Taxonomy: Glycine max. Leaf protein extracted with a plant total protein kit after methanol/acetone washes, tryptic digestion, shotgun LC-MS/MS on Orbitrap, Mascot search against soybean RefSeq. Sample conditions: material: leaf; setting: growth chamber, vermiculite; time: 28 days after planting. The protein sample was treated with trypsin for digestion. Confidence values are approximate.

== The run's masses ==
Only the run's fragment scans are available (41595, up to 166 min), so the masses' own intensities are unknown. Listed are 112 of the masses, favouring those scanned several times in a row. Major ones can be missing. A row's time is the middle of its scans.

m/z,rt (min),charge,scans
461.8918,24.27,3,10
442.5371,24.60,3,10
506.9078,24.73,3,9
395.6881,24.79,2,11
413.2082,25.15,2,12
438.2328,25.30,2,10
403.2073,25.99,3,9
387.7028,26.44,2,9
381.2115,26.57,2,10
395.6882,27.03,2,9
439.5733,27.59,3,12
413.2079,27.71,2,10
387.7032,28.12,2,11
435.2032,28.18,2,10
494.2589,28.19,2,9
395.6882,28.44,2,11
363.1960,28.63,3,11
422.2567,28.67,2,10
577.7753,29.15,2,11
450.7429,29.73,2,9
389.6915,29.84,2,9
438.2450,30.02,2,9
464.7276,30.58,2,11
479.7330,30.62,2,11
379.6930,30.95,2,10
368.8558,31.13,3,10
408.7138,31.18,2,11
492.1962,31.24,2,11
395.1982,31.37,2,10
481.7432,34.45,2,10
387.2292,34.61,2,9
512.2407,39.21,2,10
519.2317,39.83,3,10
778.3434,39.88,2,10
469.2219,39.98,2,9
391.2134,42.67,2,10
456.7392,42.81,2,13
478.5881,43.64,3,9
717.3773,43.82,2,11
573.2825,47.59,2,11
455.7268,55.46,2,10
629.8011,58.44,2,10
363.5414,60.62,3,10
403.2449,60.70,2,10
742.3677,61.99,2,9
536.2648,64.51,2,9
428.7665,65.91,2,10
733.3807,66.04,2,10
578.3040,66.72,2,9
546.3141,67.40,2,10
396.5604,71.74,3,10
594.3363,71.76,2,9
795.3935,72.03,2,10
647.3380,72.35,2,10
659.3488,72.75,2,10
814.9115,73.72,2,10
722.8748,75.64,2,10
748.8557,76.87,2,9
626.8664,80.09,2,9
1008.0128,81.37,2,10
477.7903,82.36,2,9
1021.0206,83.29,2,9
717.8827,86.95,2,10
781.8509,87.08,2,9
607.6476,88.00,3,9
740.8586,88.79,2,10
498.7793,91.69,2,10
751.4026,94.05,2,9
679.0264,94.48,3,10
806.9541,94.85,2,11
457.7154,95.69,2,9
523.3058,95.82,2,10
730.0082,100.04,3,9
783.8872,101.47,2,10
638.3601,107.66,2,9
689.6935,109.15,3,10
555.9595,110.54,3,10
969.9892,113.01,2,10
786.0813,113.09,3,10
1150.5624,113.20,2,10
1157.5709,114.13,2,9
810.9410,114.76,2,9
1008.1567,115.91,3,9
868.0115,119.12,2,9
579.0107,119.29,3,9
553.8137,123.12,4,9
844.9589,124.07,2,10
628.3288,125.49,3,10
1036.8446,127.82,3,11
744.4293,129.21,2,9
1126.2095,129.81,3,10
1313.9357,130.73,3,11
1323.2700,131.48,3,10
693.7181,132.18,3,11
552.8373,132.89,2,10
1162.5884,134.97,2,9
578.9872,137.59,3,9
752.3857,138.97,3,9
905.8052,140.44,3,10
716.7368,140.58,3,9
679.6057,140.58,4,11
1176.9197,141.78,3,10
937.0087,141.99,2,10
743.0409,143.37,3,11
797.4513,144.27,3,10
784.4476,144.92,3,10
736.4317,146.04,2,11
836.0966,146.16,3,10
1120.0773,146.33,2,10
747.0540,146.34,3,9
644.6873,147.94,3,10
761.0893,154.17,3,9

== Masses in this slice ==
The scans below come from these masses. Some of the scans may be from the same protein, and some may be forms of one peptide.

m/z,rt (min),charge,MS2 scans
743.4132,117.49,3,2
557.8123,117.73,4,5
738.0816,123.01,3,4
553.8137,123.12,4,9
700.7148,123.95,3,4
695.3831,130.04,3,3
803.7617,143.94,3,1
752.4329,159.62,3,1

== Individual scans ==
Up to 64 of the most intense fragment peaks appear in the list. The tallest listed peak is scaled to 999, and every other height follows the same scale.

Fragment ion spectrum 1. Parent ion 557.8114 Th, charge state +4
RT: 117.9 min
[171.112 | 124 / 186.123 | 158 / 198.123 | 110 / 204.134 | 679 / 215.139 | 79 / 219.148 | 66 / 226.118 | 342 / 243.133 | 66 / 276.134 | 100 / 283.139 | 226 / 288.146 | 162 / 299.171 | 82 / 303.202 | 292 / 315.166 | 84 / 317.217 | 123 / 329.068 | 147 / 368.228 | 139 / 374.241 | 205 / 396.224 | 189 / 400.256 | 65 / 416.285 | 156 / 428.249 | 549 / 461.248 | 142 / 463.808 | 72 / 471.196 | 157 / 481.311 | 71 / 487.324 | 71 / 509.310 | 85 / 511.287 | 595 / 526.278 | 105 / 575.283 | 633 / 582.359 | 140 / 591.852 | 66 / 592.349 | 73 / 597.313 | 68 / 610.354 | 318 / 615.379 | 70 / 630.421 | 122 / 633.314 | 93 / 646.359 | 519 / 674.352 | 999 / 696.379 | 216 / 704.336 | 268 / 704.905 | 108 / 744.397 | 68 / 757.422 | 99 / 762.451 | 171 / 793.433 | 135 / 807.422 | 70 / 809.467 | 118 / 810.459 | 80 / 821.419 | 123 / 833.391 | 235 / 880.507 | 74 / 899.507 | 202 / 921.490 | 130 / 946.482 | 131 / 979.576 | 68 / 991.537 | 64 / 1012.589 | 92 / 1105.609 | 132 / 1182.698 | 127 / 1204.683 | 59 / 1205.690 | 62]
Match: KGELM[+15.9949]VFPQGLLHFQIAVGK
Match confidence: high
From: Germin-like protein (LOC100816355, I1MK04)
Identified fragments: GL internal 171.11 | b2 186.12 | PQ-CO internal 198.12 | y2 204.13 | EL-CO internal 215.14 | PQ internal 226.12 | EL internal 243.13 | FQ internal 276.13 | PQG internal 283.14 | b5^2 288.15 | QGL internal 299.17 | y3 303.20 | b3 315.17 | y4 374.24 | PQGL internal 396.22 | a4 400.26 | b4 428.25 | y5 487.32 | PQGLL internal 509.31 | b5-CH4SO 511.29 | LHFQ internal 526.28 | b5 575.28 | y11^2 591.85 | y11^2 13C 592.35 | b6-CH4SO 610.35 | y6 615.38 | a6 646.36 | b6 674.35 | b7-CH4SO 757.42 | y7 762.45 | b14^2 807.42 | b7 821.42 | y8 899.51 | y9 1012.59 | y11 1182.70

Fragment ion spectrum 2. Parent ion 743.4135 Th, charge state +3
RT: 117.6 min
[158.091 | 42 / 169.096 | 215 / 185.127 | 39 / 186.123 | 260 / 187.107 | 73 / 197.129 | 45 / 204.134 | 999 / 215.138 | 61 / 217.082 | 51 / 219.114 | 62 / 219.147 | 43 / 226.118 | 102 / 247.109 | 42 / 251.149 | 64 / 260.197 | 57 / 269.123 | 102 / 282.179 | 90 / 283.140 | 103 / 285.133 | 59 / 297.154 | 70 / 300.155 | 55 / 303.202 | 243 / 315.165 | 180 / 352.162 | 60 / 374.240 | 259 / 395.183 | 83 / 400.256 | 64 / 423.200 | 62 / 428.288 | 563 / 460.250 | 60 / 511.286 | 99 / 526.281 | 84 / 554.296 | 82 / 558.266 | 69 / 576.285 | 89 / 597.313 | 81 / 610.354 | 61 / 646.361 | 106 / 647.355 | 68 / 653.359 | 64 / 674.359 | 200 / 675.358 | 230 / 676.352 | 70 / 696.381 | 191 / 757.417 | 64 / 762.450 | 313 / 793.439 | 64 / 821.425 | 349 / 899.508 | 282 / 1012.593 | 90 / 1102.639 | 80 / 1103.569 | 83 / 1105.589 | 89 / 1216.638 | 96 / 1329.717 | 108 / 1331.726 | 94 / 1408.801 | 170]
Same neutral mass as scan 1, in a different charge state and at about the same time. The peaks in common include that scan's b6, b7, y2, y3, y4, y7, y8 and y9.
Match: KGELM[+15.9949]VFPQGLLHFQIAVGK
Match confidence: high
From: Germin-like protein (LOC100816355, I1MK04)
Identified fragments: b2-NH3 169.10 | IA internal 185.13 | b2 186.12 | y2-NH3 187.11 | y2 204.13 | M[+15.9949]V-CO internal 219.11 | PQ internal 226.12 | M[+15.9949]V internal 247.11 | LH internal 251.15 | PQG internal 283.14 | HF internal 285.13 | b3-H2O 297.15 | GEL internal 300.16 | y3 303.20 | b3 315.17 | y4 374.24 | b5-CH4SO 511.29 | b6-CH4SO 610.35 | a6 646.36 | b6 674.36 | y7 762.45 | b7 821.43 | y8 899.51 | y9 1012.59 | b11 1216.64 | b12 1329.72

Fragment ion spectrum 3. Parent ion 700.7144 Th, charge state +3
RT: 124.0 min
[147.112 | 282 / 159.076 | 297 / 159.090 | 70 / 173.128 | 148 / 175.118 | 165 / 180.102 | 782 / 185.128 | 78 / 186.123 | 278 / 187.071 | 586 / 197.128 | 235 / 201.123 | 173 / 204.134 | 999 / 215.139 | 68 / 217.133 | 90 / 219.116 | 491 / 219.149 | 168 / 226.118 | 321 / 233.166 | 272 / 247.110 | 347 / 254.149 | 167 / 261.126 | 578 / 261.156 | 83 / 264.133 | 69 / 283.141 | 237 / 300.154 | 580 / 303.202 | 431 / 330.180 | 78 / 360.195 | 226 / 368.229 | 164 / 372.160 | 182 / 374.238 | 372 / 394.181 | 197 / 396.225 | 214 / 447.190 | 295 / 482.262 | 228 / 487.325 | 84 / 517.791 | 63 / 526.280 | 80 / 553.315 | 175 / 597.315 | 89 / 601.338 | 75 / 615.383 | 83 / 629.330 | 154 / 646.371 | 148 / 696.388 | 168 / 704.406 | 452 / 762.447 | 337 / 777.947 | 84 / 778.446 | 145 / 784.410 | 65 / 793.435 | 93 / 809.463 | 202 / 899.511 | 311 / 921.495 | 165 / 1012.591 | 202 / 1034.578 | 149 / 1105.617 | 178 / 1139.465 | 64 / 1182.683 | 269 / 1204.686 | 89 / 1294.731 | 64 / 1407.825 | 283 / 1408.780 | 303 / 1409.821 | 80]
Compared with scan 1, the neutral mass is about 128.10 Da lighter. Shared peaks include scan 1's y3, y4, y5, y6, y7, y8, y9 and y11. Shifted by that mass: that scan's b3 to 187.07 (b2 here), b4 to 300.15 (b3 here), b5 to 447.19 (b4 here).
Match: GELM[+15.9949]VFPQGLLHFQIAVGK
Match confidence: high
From: Germin-like protein (LOC100816355, I1MK04)
Identified fragments: y1 147.11 | a2 159.08 | IA internal 185.13 | y2-H2O 186.12 | b2 187.07 | y2 204.13 | M[+15.9949]V-CO internal 219.12 | PQ internal 226.12 | M[+15.9949]V internal 247.11 | LM[+15.9949] internal 261.13 | PQG internal 283.14 | b3 300.15 | y3 303.20 | LM[+15.9949]V internal 360.20 | y4 374.24 | M[+15.9949]VF internal 394.18 | PQGL internal 396.23 | b4 447.19 | b5-CH4SO 482.26 | y5 487.33 | LHFQ internal 526.28 | y6 615.38 | b6-CH4SO 629.33 | PQGLLH internal 646.37 | y13^2 704.41 | y7 762.45 | y14^2 777.95 | y14^2 13C 778.45 | y8 899.51 | y9 1012.59 | y11 1182.68 | y13 1407.83

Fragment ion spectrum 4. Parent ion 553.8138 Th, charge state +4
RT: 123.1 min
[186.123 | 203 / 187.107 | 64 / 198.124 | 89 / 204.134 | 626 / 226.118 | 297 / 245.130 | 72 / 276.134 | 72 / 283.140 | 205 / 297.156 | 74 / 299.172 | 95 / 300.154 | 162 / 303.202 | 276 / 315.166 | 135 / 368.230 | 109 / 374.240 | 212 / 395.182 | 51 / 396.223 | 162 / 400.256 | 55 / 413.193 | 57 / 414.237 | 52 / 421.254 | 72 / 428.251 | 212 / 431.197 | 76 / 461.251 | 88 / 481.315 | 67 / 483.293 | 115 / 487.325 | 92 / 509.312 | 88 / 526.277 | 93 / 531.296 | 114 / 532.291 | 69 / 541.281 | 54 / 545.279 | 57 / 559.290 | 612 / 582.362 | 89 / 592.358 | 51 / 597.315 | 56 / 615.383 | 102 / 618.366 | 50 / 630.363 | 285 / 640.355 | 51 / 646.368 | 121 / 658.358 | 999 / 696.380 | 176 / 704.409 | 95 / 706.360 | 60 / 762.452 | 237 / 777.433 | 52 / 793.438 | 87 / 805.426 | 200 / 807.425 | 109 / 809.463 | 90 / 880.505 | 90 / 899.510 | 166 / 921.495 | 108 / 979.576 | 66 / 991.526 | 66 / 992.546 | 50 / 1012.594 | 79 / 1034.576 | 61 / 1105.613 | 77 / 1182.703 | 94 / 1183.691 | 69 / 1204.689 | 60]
Relative to scan 1, the neutral mass is about 15.99 Da lighter. Recurring here: scan 1's y3, y4, y5, y6, y7, y8, y9 and y11. Moved by the same mass: that scan's b5 to 559.29, b6 to 658.36, b7 to 805.43.
Match: KGELMVFPQGLLHFQIAVGK
Match confidence: high
From: Germin-like protein (LOC100816355, I1MK04)
Identified fragments: b2 186.12 | y2-NH3 187.11 | PQ-CO internal 198.12 | y2 204.13 | PQ internal 226.12 | LM internal 245.13 | FQ internal 276.13 | PQG internal 283.14 | b3-H2O 297.16 | QGL internal 299.17 | GEL internal 300.15 | y3 303.20 | b3 315.17 | y4 374.24 | PQGL internal 396.22 | a4 400.26 | HFQ internal 413.19 | GLLH internal 421.25 | b4 428.25 | GELM internal 431.20 | y5 487.33 | PQGLL internal 509.31 | LHFQ internal 526.28 | a5 531.30 | b5-H2O 541.28 | b5 559.29 | y6 615.38 | a6 630.36 | PQGLLH internal 646.37 | b6 658.36 | y13^2 704.41 | y7 762.45 | a7 777.43 | b7 805.43 | y8 899.51 | y9 1012.59 | y11 1182.70

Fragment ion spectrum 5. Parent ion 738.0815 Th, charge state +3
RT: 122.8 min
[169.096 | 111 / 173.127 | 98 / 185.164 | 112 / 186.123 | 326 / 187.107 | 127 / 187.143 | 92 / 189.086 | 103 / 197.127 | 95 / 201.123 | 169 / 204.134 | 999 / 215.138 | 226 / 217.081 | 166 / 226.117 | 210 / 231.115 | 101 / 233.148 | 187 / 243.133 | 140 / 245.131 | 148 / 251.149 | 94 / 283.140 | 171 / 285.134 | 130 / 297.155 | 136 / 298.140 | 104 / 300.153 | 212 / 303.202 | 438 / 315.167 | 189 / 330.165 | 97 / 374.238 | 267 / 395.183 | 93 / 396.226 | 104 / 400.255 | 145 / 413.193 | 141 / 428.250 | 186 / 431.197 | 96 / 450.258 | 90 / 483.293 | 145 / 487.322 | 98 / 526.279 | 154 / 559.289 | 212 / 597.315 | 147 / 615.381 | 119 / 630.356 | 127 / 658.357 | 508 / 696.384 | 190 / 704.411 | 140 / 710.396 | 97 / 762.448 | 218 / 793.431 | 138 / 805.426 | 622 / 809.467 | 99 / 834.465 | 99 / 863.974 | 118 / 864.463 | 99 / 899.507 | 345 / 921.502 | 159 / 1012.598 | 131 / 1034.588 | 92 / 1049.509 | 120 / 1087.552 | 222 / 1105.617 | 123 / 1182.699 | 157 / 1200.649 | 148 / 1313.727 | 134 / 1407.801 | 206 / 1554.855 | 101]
The same neutral mass as scan 4, at another charge and at about the same time. Shared peaks include that scan's y4, y5, y6, y7, y8, y9, y11 and y13^2.
Match: KGELMVFPQGLLHFQIAVGK
Match confidence: high
From: Germin-like protein (LOC100816355, I1MK04)
Identified fragments: b2-NH3 169.10 | b2 186.12 | y2-NH3 187.11 | y2 204.13 | EL-CO internal 215.14 | PQ internal 226.12 | MV internal 231.12 | EL internal 243.13 | LM internal 245.13 | LH internal 251.15 | PQG internal 283.14 | HF internal 285.13 | b3-H2O 297.16 | b3-NH3 298.14 | GEL internal 300.15 | y3 303.20 | b3 315.17 | y4 374.24 | PQGL internal 396.23 | a4 400.26 | HFQ internal 413.19 | b4 428.25 | GELM internal 431.20 | y8^2 450.26 | y5 487.32 | LHFQ internal 526.28 | b5 559.29 | y6 615.38 | b6 658.36 | y13^2 704.41 | y7 762.45 | b7 805.43 | y8 899.51 | y9 1012.60 | b10 1087.55 | y11 1182.70 | b11 1200.65 | b12 1313.73 | y13 1407.80

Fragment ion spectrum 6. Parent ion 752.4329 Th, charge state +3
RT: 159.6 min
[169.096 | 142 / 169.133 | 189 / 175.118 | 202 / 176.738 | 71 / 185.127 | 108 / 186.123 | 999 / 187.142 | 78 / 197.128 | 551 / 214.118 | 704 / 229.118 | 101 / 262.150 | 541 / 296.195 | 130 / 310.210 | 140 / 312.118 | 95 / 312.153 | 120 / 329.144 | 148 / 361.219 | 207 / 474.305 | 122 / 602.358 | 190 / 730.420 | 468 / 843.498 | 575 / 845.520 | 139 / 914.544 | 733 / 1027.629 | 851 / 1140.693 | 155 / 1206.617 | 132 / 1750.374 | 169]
Match: NVDPVLATSFAILALQQLVSR
Match confidence: high
From: Peptidase M20 dimerisation domain-containing protein (LOC100777587, I1JYG0)
Identified fragments: PV-CO internal 169.13 | y1 175.12 | LA internal 185.13 | a2 186.12 | PV internal 197.13 | b2 214.12 | y2 262.15 | PVL internal 310.21 | b3-NH3 312.12 | VDP internal 312.15 | b3 329.14 | y3 361.22 | y4 474.31 | y5 602.36 | y6 730.42 | y7 843.50 | y8 914.54 | y9 1027.63 | y10 1140.69

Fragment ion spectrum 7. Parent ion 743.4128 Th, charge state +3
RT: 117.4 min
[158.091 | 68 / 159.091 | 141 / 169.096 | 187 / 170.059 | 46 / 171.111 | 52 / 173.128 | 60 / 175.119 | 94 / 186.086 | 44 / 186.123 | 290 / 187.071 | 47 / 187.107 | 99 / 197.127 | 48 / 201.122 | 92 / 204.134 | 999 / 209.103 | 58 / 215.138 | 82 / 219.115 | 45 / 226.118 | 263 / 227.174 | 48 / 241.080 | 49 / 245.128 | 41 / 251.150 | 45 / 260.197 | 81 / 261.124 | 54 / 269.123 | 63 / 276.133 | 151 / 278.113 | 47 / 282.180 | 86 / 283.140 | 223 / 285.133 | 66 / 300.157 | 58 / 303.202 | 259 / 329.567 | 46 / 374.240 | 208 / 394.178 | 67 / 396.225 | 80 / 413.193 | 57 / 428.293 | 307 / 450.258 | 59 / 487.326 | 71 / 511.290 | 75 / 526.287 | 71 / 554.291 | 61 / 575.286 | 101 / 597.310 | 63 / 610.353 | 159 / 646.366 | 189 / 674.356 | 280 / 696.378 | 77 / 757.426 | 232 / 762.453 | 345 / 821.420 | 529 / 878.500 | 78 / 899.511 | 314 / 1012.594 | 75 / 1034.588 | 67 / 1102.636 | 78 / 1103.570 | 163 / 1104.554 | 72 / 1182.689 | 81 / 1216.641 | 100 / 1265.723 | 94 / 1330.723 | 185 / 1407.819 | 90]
Same neutral mass as scan 1, at another charge and at about the same time. The peaks in common include that scan's y2, y3, y4, y5, y7, y8, y9 and y11.
Match: KGELM[+15.9949]VFPQGLLHFQIAVGK
Match confidence: high
From: Germin-like protein (LOC100816355, I1MK04)
Identified fragments: QG-CO internal 158.09 | b2-NH3 169.10 | GL internal 171.11 | QG internal 186.09 | b2 186.12 | GE internal 187.07 | y2-NH3 187.11 | y2 204.13 | PQ internal 226.12 | LL internal 227.17 | FP internal 245.13 | LH internal 251.15 | LM[+15.9949] internal 261.12 | FQ internal 276.13 | PQG internal 283.14 | HF internal 285.13 | GEL internal 300.16 | y3 303.20 | y4 374.24 | M[+15.9949]VF internal 394.18 | PQGL internal 396.23 | HFQ internal 413.19 | y8^2 450.26 | y5 487.33 | b5-CH4SO 511.29 | b5 575.29 | b6-CH4SO 610.35 | PQGLLH internal 646.37 | b6 674.36 | b7-CH4SO 757.43 | y7 762.45 | b7 821.42 | y8 899.51 | y9 1012.59 | y11 1182.69 | b11 1216.64 | b12-CH4SO 1265.72 | y13 1407.82

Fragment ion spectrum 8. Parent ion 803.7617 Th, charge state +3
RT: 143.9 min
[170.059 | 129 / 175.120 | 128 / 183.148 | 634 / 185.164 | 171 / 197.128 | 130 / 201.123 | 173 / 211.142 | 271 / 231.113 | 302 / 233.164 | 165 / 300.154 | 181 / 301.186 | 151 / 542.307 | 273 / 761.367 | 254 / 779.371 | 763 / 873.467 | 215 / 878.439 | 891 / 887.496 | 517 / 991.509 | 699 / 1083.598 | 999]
Match: EGHNILDVIFTSPIENLAEVAK
Match confidence: low
From: ribose-5-phosphate isomerase (LOC100783936, I1MGA3), if the peptide is right
Identified fragments: PI-CO internal 183.15 | y2-NH3 201.12 | PI internal 211.14 | AEV internal 300.15 | y10^2 542.31 | b7-H2O 761.37 | b7 779.37 | y8 873.47 | b8 878.44 | b9 991.51 | y10 1083.60

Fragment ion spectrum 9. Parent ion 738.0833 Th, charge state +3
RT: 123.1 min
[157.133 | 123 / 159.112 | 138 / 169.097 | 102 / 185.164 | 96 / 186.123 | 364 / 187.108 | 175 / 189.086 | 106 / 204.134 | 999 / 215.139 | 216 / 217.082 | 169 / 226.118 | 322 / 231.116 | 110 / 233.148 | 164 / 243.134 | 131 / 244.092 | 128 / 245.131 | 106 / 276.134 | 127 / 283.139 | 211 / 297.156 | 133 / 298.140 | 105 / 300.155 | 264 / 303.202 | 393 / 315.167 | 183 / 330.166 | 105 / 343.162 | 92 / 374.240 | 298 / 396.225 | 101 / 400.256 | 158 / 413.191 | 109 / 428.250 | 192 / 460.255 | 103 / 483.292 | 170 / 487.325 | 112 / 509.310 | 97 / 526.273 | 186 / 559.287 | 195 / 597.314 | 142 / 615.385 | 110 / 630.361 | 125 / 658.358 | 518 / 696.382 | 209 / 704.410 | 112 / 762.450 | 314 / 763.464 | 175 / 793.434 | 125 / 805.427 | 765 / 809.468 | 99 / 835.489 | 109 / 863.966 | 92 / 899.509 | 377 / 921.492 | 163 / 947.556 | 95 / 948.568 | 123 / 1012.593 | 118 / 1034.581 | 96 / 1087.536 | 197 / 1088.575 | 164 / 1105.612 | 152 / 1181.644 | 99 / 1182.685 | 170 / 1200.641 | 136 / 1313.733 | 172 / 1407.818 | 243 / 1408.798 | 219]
Same neutral mass as scan 4, in a different charge state and at about the same time. Shared peaks include that scan's y4, y5, y6, y7, y8, y9, y11 and y13^2.
Match: KGELMVFPQGLLHFQIAVGK
Match confidence: high
From: Germin-like protein (LOC100816355, I1MK04)
Identified fragments: b2-NH3 169.10 | b2 186.12 | y2-NH3 187.11 | y2 204.13 | EL-CO internal 215.14 | PQ internal 226.12 | MV internal 231.12 | EL internal 243.13 | LM internal 245.13 | FQ internal 276.13 | PQG internal 283.14 | b3-H2O 297.16 | b3-NH3 298.14 | GEL internal 300.16 | y3 303.20 | b3 315.17 | y4 374.24 | PQGL internal 396.23 | a4 400.26 | HFQ internal 413.19 | b4 428.25 | FQIA internal 460.26 | y5 487.33 | PQGLL internal 509.31 | LHFQ internal 526.27 | b5 559.29 | y6 615.39 | a6 630.36 | b6 658.36 | y13^2 704.41 | y7 762.45 | b7 805.43 | y8 899.51 | y9 1012.59 | y11 1182.69 | b11 1200.64 | b12 1313.73 | y13 1407.82

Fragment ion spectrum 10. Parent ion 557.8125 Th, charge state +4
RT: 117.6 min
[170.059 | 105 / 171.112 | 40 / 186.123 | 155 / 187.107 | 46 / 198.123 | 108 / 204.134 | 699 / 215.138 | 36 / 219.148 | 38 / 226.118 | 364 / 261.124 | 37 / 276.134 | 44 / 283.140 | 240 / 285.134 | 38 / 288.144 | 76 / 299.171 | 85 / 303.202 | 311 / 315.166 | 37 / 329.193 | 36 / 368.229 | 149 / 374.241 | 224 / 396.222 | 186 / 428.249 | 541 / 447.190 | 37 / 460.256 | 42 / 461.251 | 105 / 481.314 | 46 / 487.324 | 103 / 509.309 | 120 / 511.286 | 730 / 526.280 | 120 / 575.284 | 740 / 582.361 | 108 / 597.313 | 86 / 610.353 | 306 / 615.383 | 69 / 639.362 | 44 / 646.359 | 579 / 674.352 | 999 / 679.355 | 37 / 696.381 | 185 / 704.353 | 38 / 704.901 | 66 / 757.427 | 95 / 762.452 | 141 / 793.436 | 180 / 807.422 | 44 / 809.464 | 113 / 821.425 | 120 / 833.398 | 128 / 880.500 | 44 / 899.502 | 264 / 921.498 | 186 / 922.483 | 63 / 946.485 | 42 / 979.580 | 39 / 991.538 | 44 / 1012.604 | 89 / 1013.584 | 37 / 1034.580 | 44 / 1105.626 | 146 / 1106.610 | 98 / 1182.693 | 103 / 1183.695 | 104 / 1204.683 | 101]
The same neutral mass as scan 2, in a different charge state and at about the same time. Shared peaks include that scan's b6, b7, y2, y3, y4, y7, y8 and y9.
Match: KGELM[+15.9949]VFPQGLLHFQIAVGK
Match confidence: high
From: Germin-like protein (LOC100816355, I1MK04)
Identified fragments: GL internal 171.11 | b2 186.12 | y2-NH3 187.11 | PQ-CO internal 198.12 | y2 204.13 | PQ internal 226.12 | LM[+15.9949] internal 261.12 | FQ internal 276.13 | PQG internal 283.14 | HF internal 285.13 | b5^2 288.14 | QGL internal 299.17 | y3 303.20 | b3 315.17 | y4 374.24 | PQGL internal 396.22 | b4 428.25 | GELM[+15.9949] internal 447.19 | FQIA internal 460.26 | y5 487.32 | PQGLL internal 509.31 | b5-CH4SO 511.29 | LHFQ internal 526.28 | b5 575.28 | b6-CH4SO 610.35 | y6 615.38 | a6 646.36 | b6 674.35 | b7-CH4SO 757.43 | y7 762.45 | b14^2 807.42 | b7 821.43 | y8 899.50 | y9 1012.60 | y11 1182.69 | y11 13C 1183.70

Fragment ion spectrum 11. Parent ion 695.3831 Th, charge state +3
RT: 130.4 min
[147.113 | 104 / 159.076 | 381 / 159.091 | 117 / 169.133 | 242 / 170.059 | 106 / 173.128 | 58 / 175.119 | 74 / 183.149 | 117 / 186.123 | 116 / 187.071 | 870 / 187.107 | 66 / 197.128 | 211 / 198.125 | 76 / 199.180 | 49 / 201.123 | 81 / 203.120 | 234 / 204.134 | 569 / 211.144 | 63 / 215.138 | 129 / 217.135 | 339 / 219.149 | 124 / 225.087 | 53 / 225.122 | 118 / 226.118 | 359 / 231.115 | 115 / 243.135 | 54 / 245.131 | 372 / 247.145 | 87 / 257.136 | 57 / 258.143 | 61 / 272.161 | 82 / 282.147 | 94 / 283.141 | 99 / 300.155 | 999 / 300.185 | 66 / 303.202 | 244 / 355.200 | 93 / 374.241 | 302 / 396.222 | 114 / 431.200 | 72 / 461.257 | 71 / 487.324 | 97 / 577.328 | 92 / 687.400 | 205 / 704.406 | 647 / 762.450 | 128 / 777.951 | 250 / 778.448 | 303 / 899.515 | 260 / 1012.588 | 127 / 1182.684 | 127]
Against scan 3, the neutral mass is about 15.99 Da lighter. Shared peaks include scan 3's y4, y5, y7, y8, y9, y11, y13^2 and y14^2. Shifted by that mass: that scan's b4 to 431.20.
Match: GELMVFPQGLLHFQIAVGK
Match confidence: high
From: Germin-like protein (LOC100816355, I1MK04)
Identified fragments: y1 147.11 | a2 159.08 | y2-H2O 186.12 | b2 187.07 | y2-NH3 187.11 | PQ-CO internal 198.13 | MV-CO internal 203.12 | y2 204.13 | EL-CO internal 215.14 | LM-CO internal 217.14 | VF-CO internal 219.15 | EL-H2O internal 225.12 | PQ internal 226.12 | MV internal 231.12 | EL internal 243.14 | LM internal 245.13 | VF internal 247.15 | a3 272.16 | b3-H2O 282.15 | PQG internal 283.14 | b3 300.16 | y3 303.20 | y4 374.24 | PQGL internal 396.22 | b4 431.20 | y5 487.32 | y13^2 704.41 | y7 762.45 | y14^2 777.95 | y14^2 13C 778.45 | y8 899.52 | y9 1012.59 | y11 1182.68

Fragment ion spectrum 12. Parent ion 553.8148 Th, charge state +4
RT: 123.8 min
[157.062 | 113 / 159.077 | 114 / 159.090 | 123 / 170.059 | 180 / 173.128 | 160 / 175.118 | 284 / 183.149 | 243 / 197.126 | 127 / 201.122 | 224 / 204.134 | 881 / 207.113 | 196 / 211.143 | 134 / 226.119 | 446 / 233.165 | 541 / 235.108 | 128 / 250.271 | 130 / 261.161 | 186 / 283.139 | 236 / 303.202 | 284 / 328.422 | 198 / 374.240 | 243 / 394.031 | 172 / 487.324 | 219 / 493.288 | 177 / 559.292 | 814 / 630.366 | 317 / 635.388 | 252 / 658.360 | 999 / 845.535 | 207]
The same neutral mass as scan 9, at another charge. Recurring here: that scan's b5, b6, y2, y3, y4 and y5.
Match: KGELMVFPQGLLHFQIAVGK
Match confidence: fairly high
From: Germin-like protein (LOC100816355, I1MK04)
Identified fragments: y2 204.13 | PQ internal 226.12 | PQG internal 283.14 | y3 303.20 | y4 374.24 | y5 487.32 | b5 559.29 | a6 630.37 | b6 658.36

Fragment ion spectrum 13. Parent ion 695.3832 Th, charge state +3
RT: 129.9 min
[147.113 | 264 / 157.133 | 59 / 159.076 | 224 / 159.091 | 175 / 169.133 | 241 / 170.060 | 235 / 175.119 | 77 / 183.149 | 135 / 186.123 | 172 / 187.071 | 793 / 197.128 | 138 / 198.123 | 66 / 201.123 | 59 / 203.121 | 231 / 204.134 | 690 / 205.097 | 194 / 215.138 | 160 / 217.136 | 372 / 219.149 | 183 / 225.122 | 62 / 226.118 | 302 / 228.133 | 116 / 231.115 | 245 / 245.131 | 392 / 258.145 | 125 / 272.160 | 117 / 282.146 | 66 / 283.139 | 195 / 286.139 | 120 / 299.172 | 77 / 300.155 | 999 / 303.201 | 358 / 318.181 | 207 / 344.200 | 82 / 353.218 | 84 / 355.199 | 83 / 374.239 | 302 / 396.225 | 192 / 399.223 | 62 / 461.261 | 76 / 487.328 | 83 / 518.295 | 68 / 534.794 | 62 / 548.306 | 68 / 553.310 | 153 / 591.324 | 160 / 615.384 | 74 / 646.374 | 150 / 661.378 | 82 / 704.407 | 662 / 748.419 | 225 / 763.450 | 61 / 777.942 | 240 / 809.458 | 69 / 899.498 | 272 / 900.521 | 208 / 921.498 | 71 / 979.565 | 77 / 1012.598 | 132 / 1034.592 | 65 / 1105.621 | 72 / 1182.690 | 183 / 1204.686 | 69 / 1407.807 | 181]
The same precursor as scan 11 and at about the same time. Recurring here: that scan's y3, y4, y5, y8, y9, y11, y13^2 and y14^2.
Match: GELMVFPQGLLHFQIAVGK
Match confidence: high
From: Germin-like protein (LOC100816355, I1MK04)
Identified fragments: y1 147.11 | a2 159.08 | y2-H2O 186.12 | b2 187.07 | PQ-CO internal 198.12 | MV-CO internal 203.12 | y2 204.13 | LM-CO internal 217.14 | PQ internal 226.12 | AVG internal 228.13 | MV internal 231.12 | LM internal 245.13 | a3 272.16 | b3-H2O 282.15 | PQG internal 283.14 | QGL internal 299.17 | b3 300.16 | y3 303.20 | LMV internal 344.20 | y4 374.24 | PQGL internal 396.23 | y5 487.33 | y6 615.38 | y13^2 704.41 | y14^2 777.94 | y8 899.50 | y9 1012.60 | y11 1182.69 | y13 1407.81

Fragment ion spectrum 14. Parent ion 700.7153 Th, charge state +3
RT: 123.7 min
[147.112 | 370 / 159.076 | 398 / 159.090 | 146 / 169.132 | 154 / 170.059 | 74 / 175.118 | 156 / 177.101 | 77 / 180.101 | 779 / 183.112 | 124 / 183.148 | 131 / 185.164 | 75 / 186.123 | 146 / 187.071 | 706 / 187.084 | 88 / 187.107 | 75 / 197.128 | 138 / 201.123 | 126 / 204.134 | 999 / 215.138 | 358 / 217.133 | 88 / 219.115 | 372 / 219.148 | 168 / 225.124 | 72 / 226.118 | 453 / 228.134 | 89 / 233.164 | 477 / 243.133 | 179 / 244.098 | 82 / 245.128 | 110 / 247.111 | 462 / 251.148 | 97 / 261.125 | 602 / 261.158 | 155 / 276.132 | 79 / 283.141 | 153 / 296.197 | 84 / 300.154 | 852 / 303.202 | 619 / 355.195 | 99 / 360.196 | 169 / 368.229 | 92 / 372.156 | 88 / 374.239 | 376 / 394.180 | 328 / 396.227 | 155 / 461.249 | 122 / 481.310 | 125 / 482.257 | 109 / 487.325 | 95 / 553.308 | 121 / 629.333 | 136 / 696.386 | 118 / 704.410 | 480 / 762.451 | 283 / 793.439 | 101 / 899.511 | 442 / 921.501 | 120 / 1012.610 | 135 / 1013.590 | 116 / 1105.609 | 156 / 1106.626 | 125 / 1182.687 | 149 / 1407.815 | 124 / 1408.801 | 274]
The same precursor as scan 3 and at about the same time. Recurring here: that scan's y3, y4, y5, y7, y8, y11, y13 and y13^2.
Match: GELM[+15.9949]VFPQGLLHFQIAVGK
Match confidence: high
From: Germin-like protein (LOC100816355, I1MK04)
Identified fragments: y1 147.11 | a2 159.08 | y2-H2O 186.12 | b2 187.07 | y2-NH3 187.11 | y2 204.13 | EL-CO internal 215.14 | FP-CO internal 217.13 | M[+15.9949]V-CO internal 219.12 | EL-H2O internal 225.12 | PQ internal 226.12 | AVG internal 228.13 | EL internal 243.13 | FP internal 245.13 | M[+15.9949]V internal 247.11 | LH internal 251.15 | LM[+15.9949] internal 261.13 | FQ internal 276.13 | PQG internal 283.14 | b3 300.15 | y3 303.20 | LM[+15.9949]V internal 360.20 | y4 374.24 | M[+15.9949]VF internal 394.18 | b5-CH4SO 482.26 | y5 487.33 | b6-CH4SO 629.33 | y13^2 704.41 | y7 762.45 | y8 899.51 | y11 1182.69 | y13 1407.82

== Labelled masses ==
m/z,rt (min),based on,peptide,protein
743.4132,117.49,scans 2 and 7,KGELM[+15.9949]VFPQGLLHFQIAVGK,Germin-like protein (I1MK04)
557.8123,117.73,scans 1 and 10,KGELM[+15.9949]VFPQGLLHFQIAVGK,Germin-like protein (I1MK04)
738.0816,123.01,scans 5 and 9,KGELMVFPQGLLHFQIAVGK,Germin-like protein (I1MK04)
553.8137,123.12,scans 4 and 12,KGELMVFPQGLLHFQIAVGK,Germin-like protein (I1MK04)
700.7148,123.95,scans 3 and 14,GELM[+15.9949]VFPQGLLHFQIAVGK,Germin-like protein (I1MK04)
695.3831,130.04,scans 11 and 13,GELMVFPQGLLHFQIAVGK,Germin-like protein (I1MK04)
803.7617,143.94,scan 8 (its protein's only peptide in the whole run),EGHNILDVIFTSPIENLAEVAK (uncertain),"ribose-5-phosphate isomerase (I1MGA3), if the peptide is right (rests on one peptide)"
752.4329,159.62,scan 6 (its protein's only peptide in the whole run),NVDPVLATSFAILALQQLVSR,Peptidase M20 dimerisation domain-containing protein (I1JYG0) (rests on one peptide)

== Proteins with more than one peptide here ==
- Scans 1, 2, 3, 4, 5, 7, 9, 10, 11, 12, 13 and 14: 2 peptides of Germin-like protein (LOC100816355, I1MK04). These scans cover residues 135-154 of its 209 residues.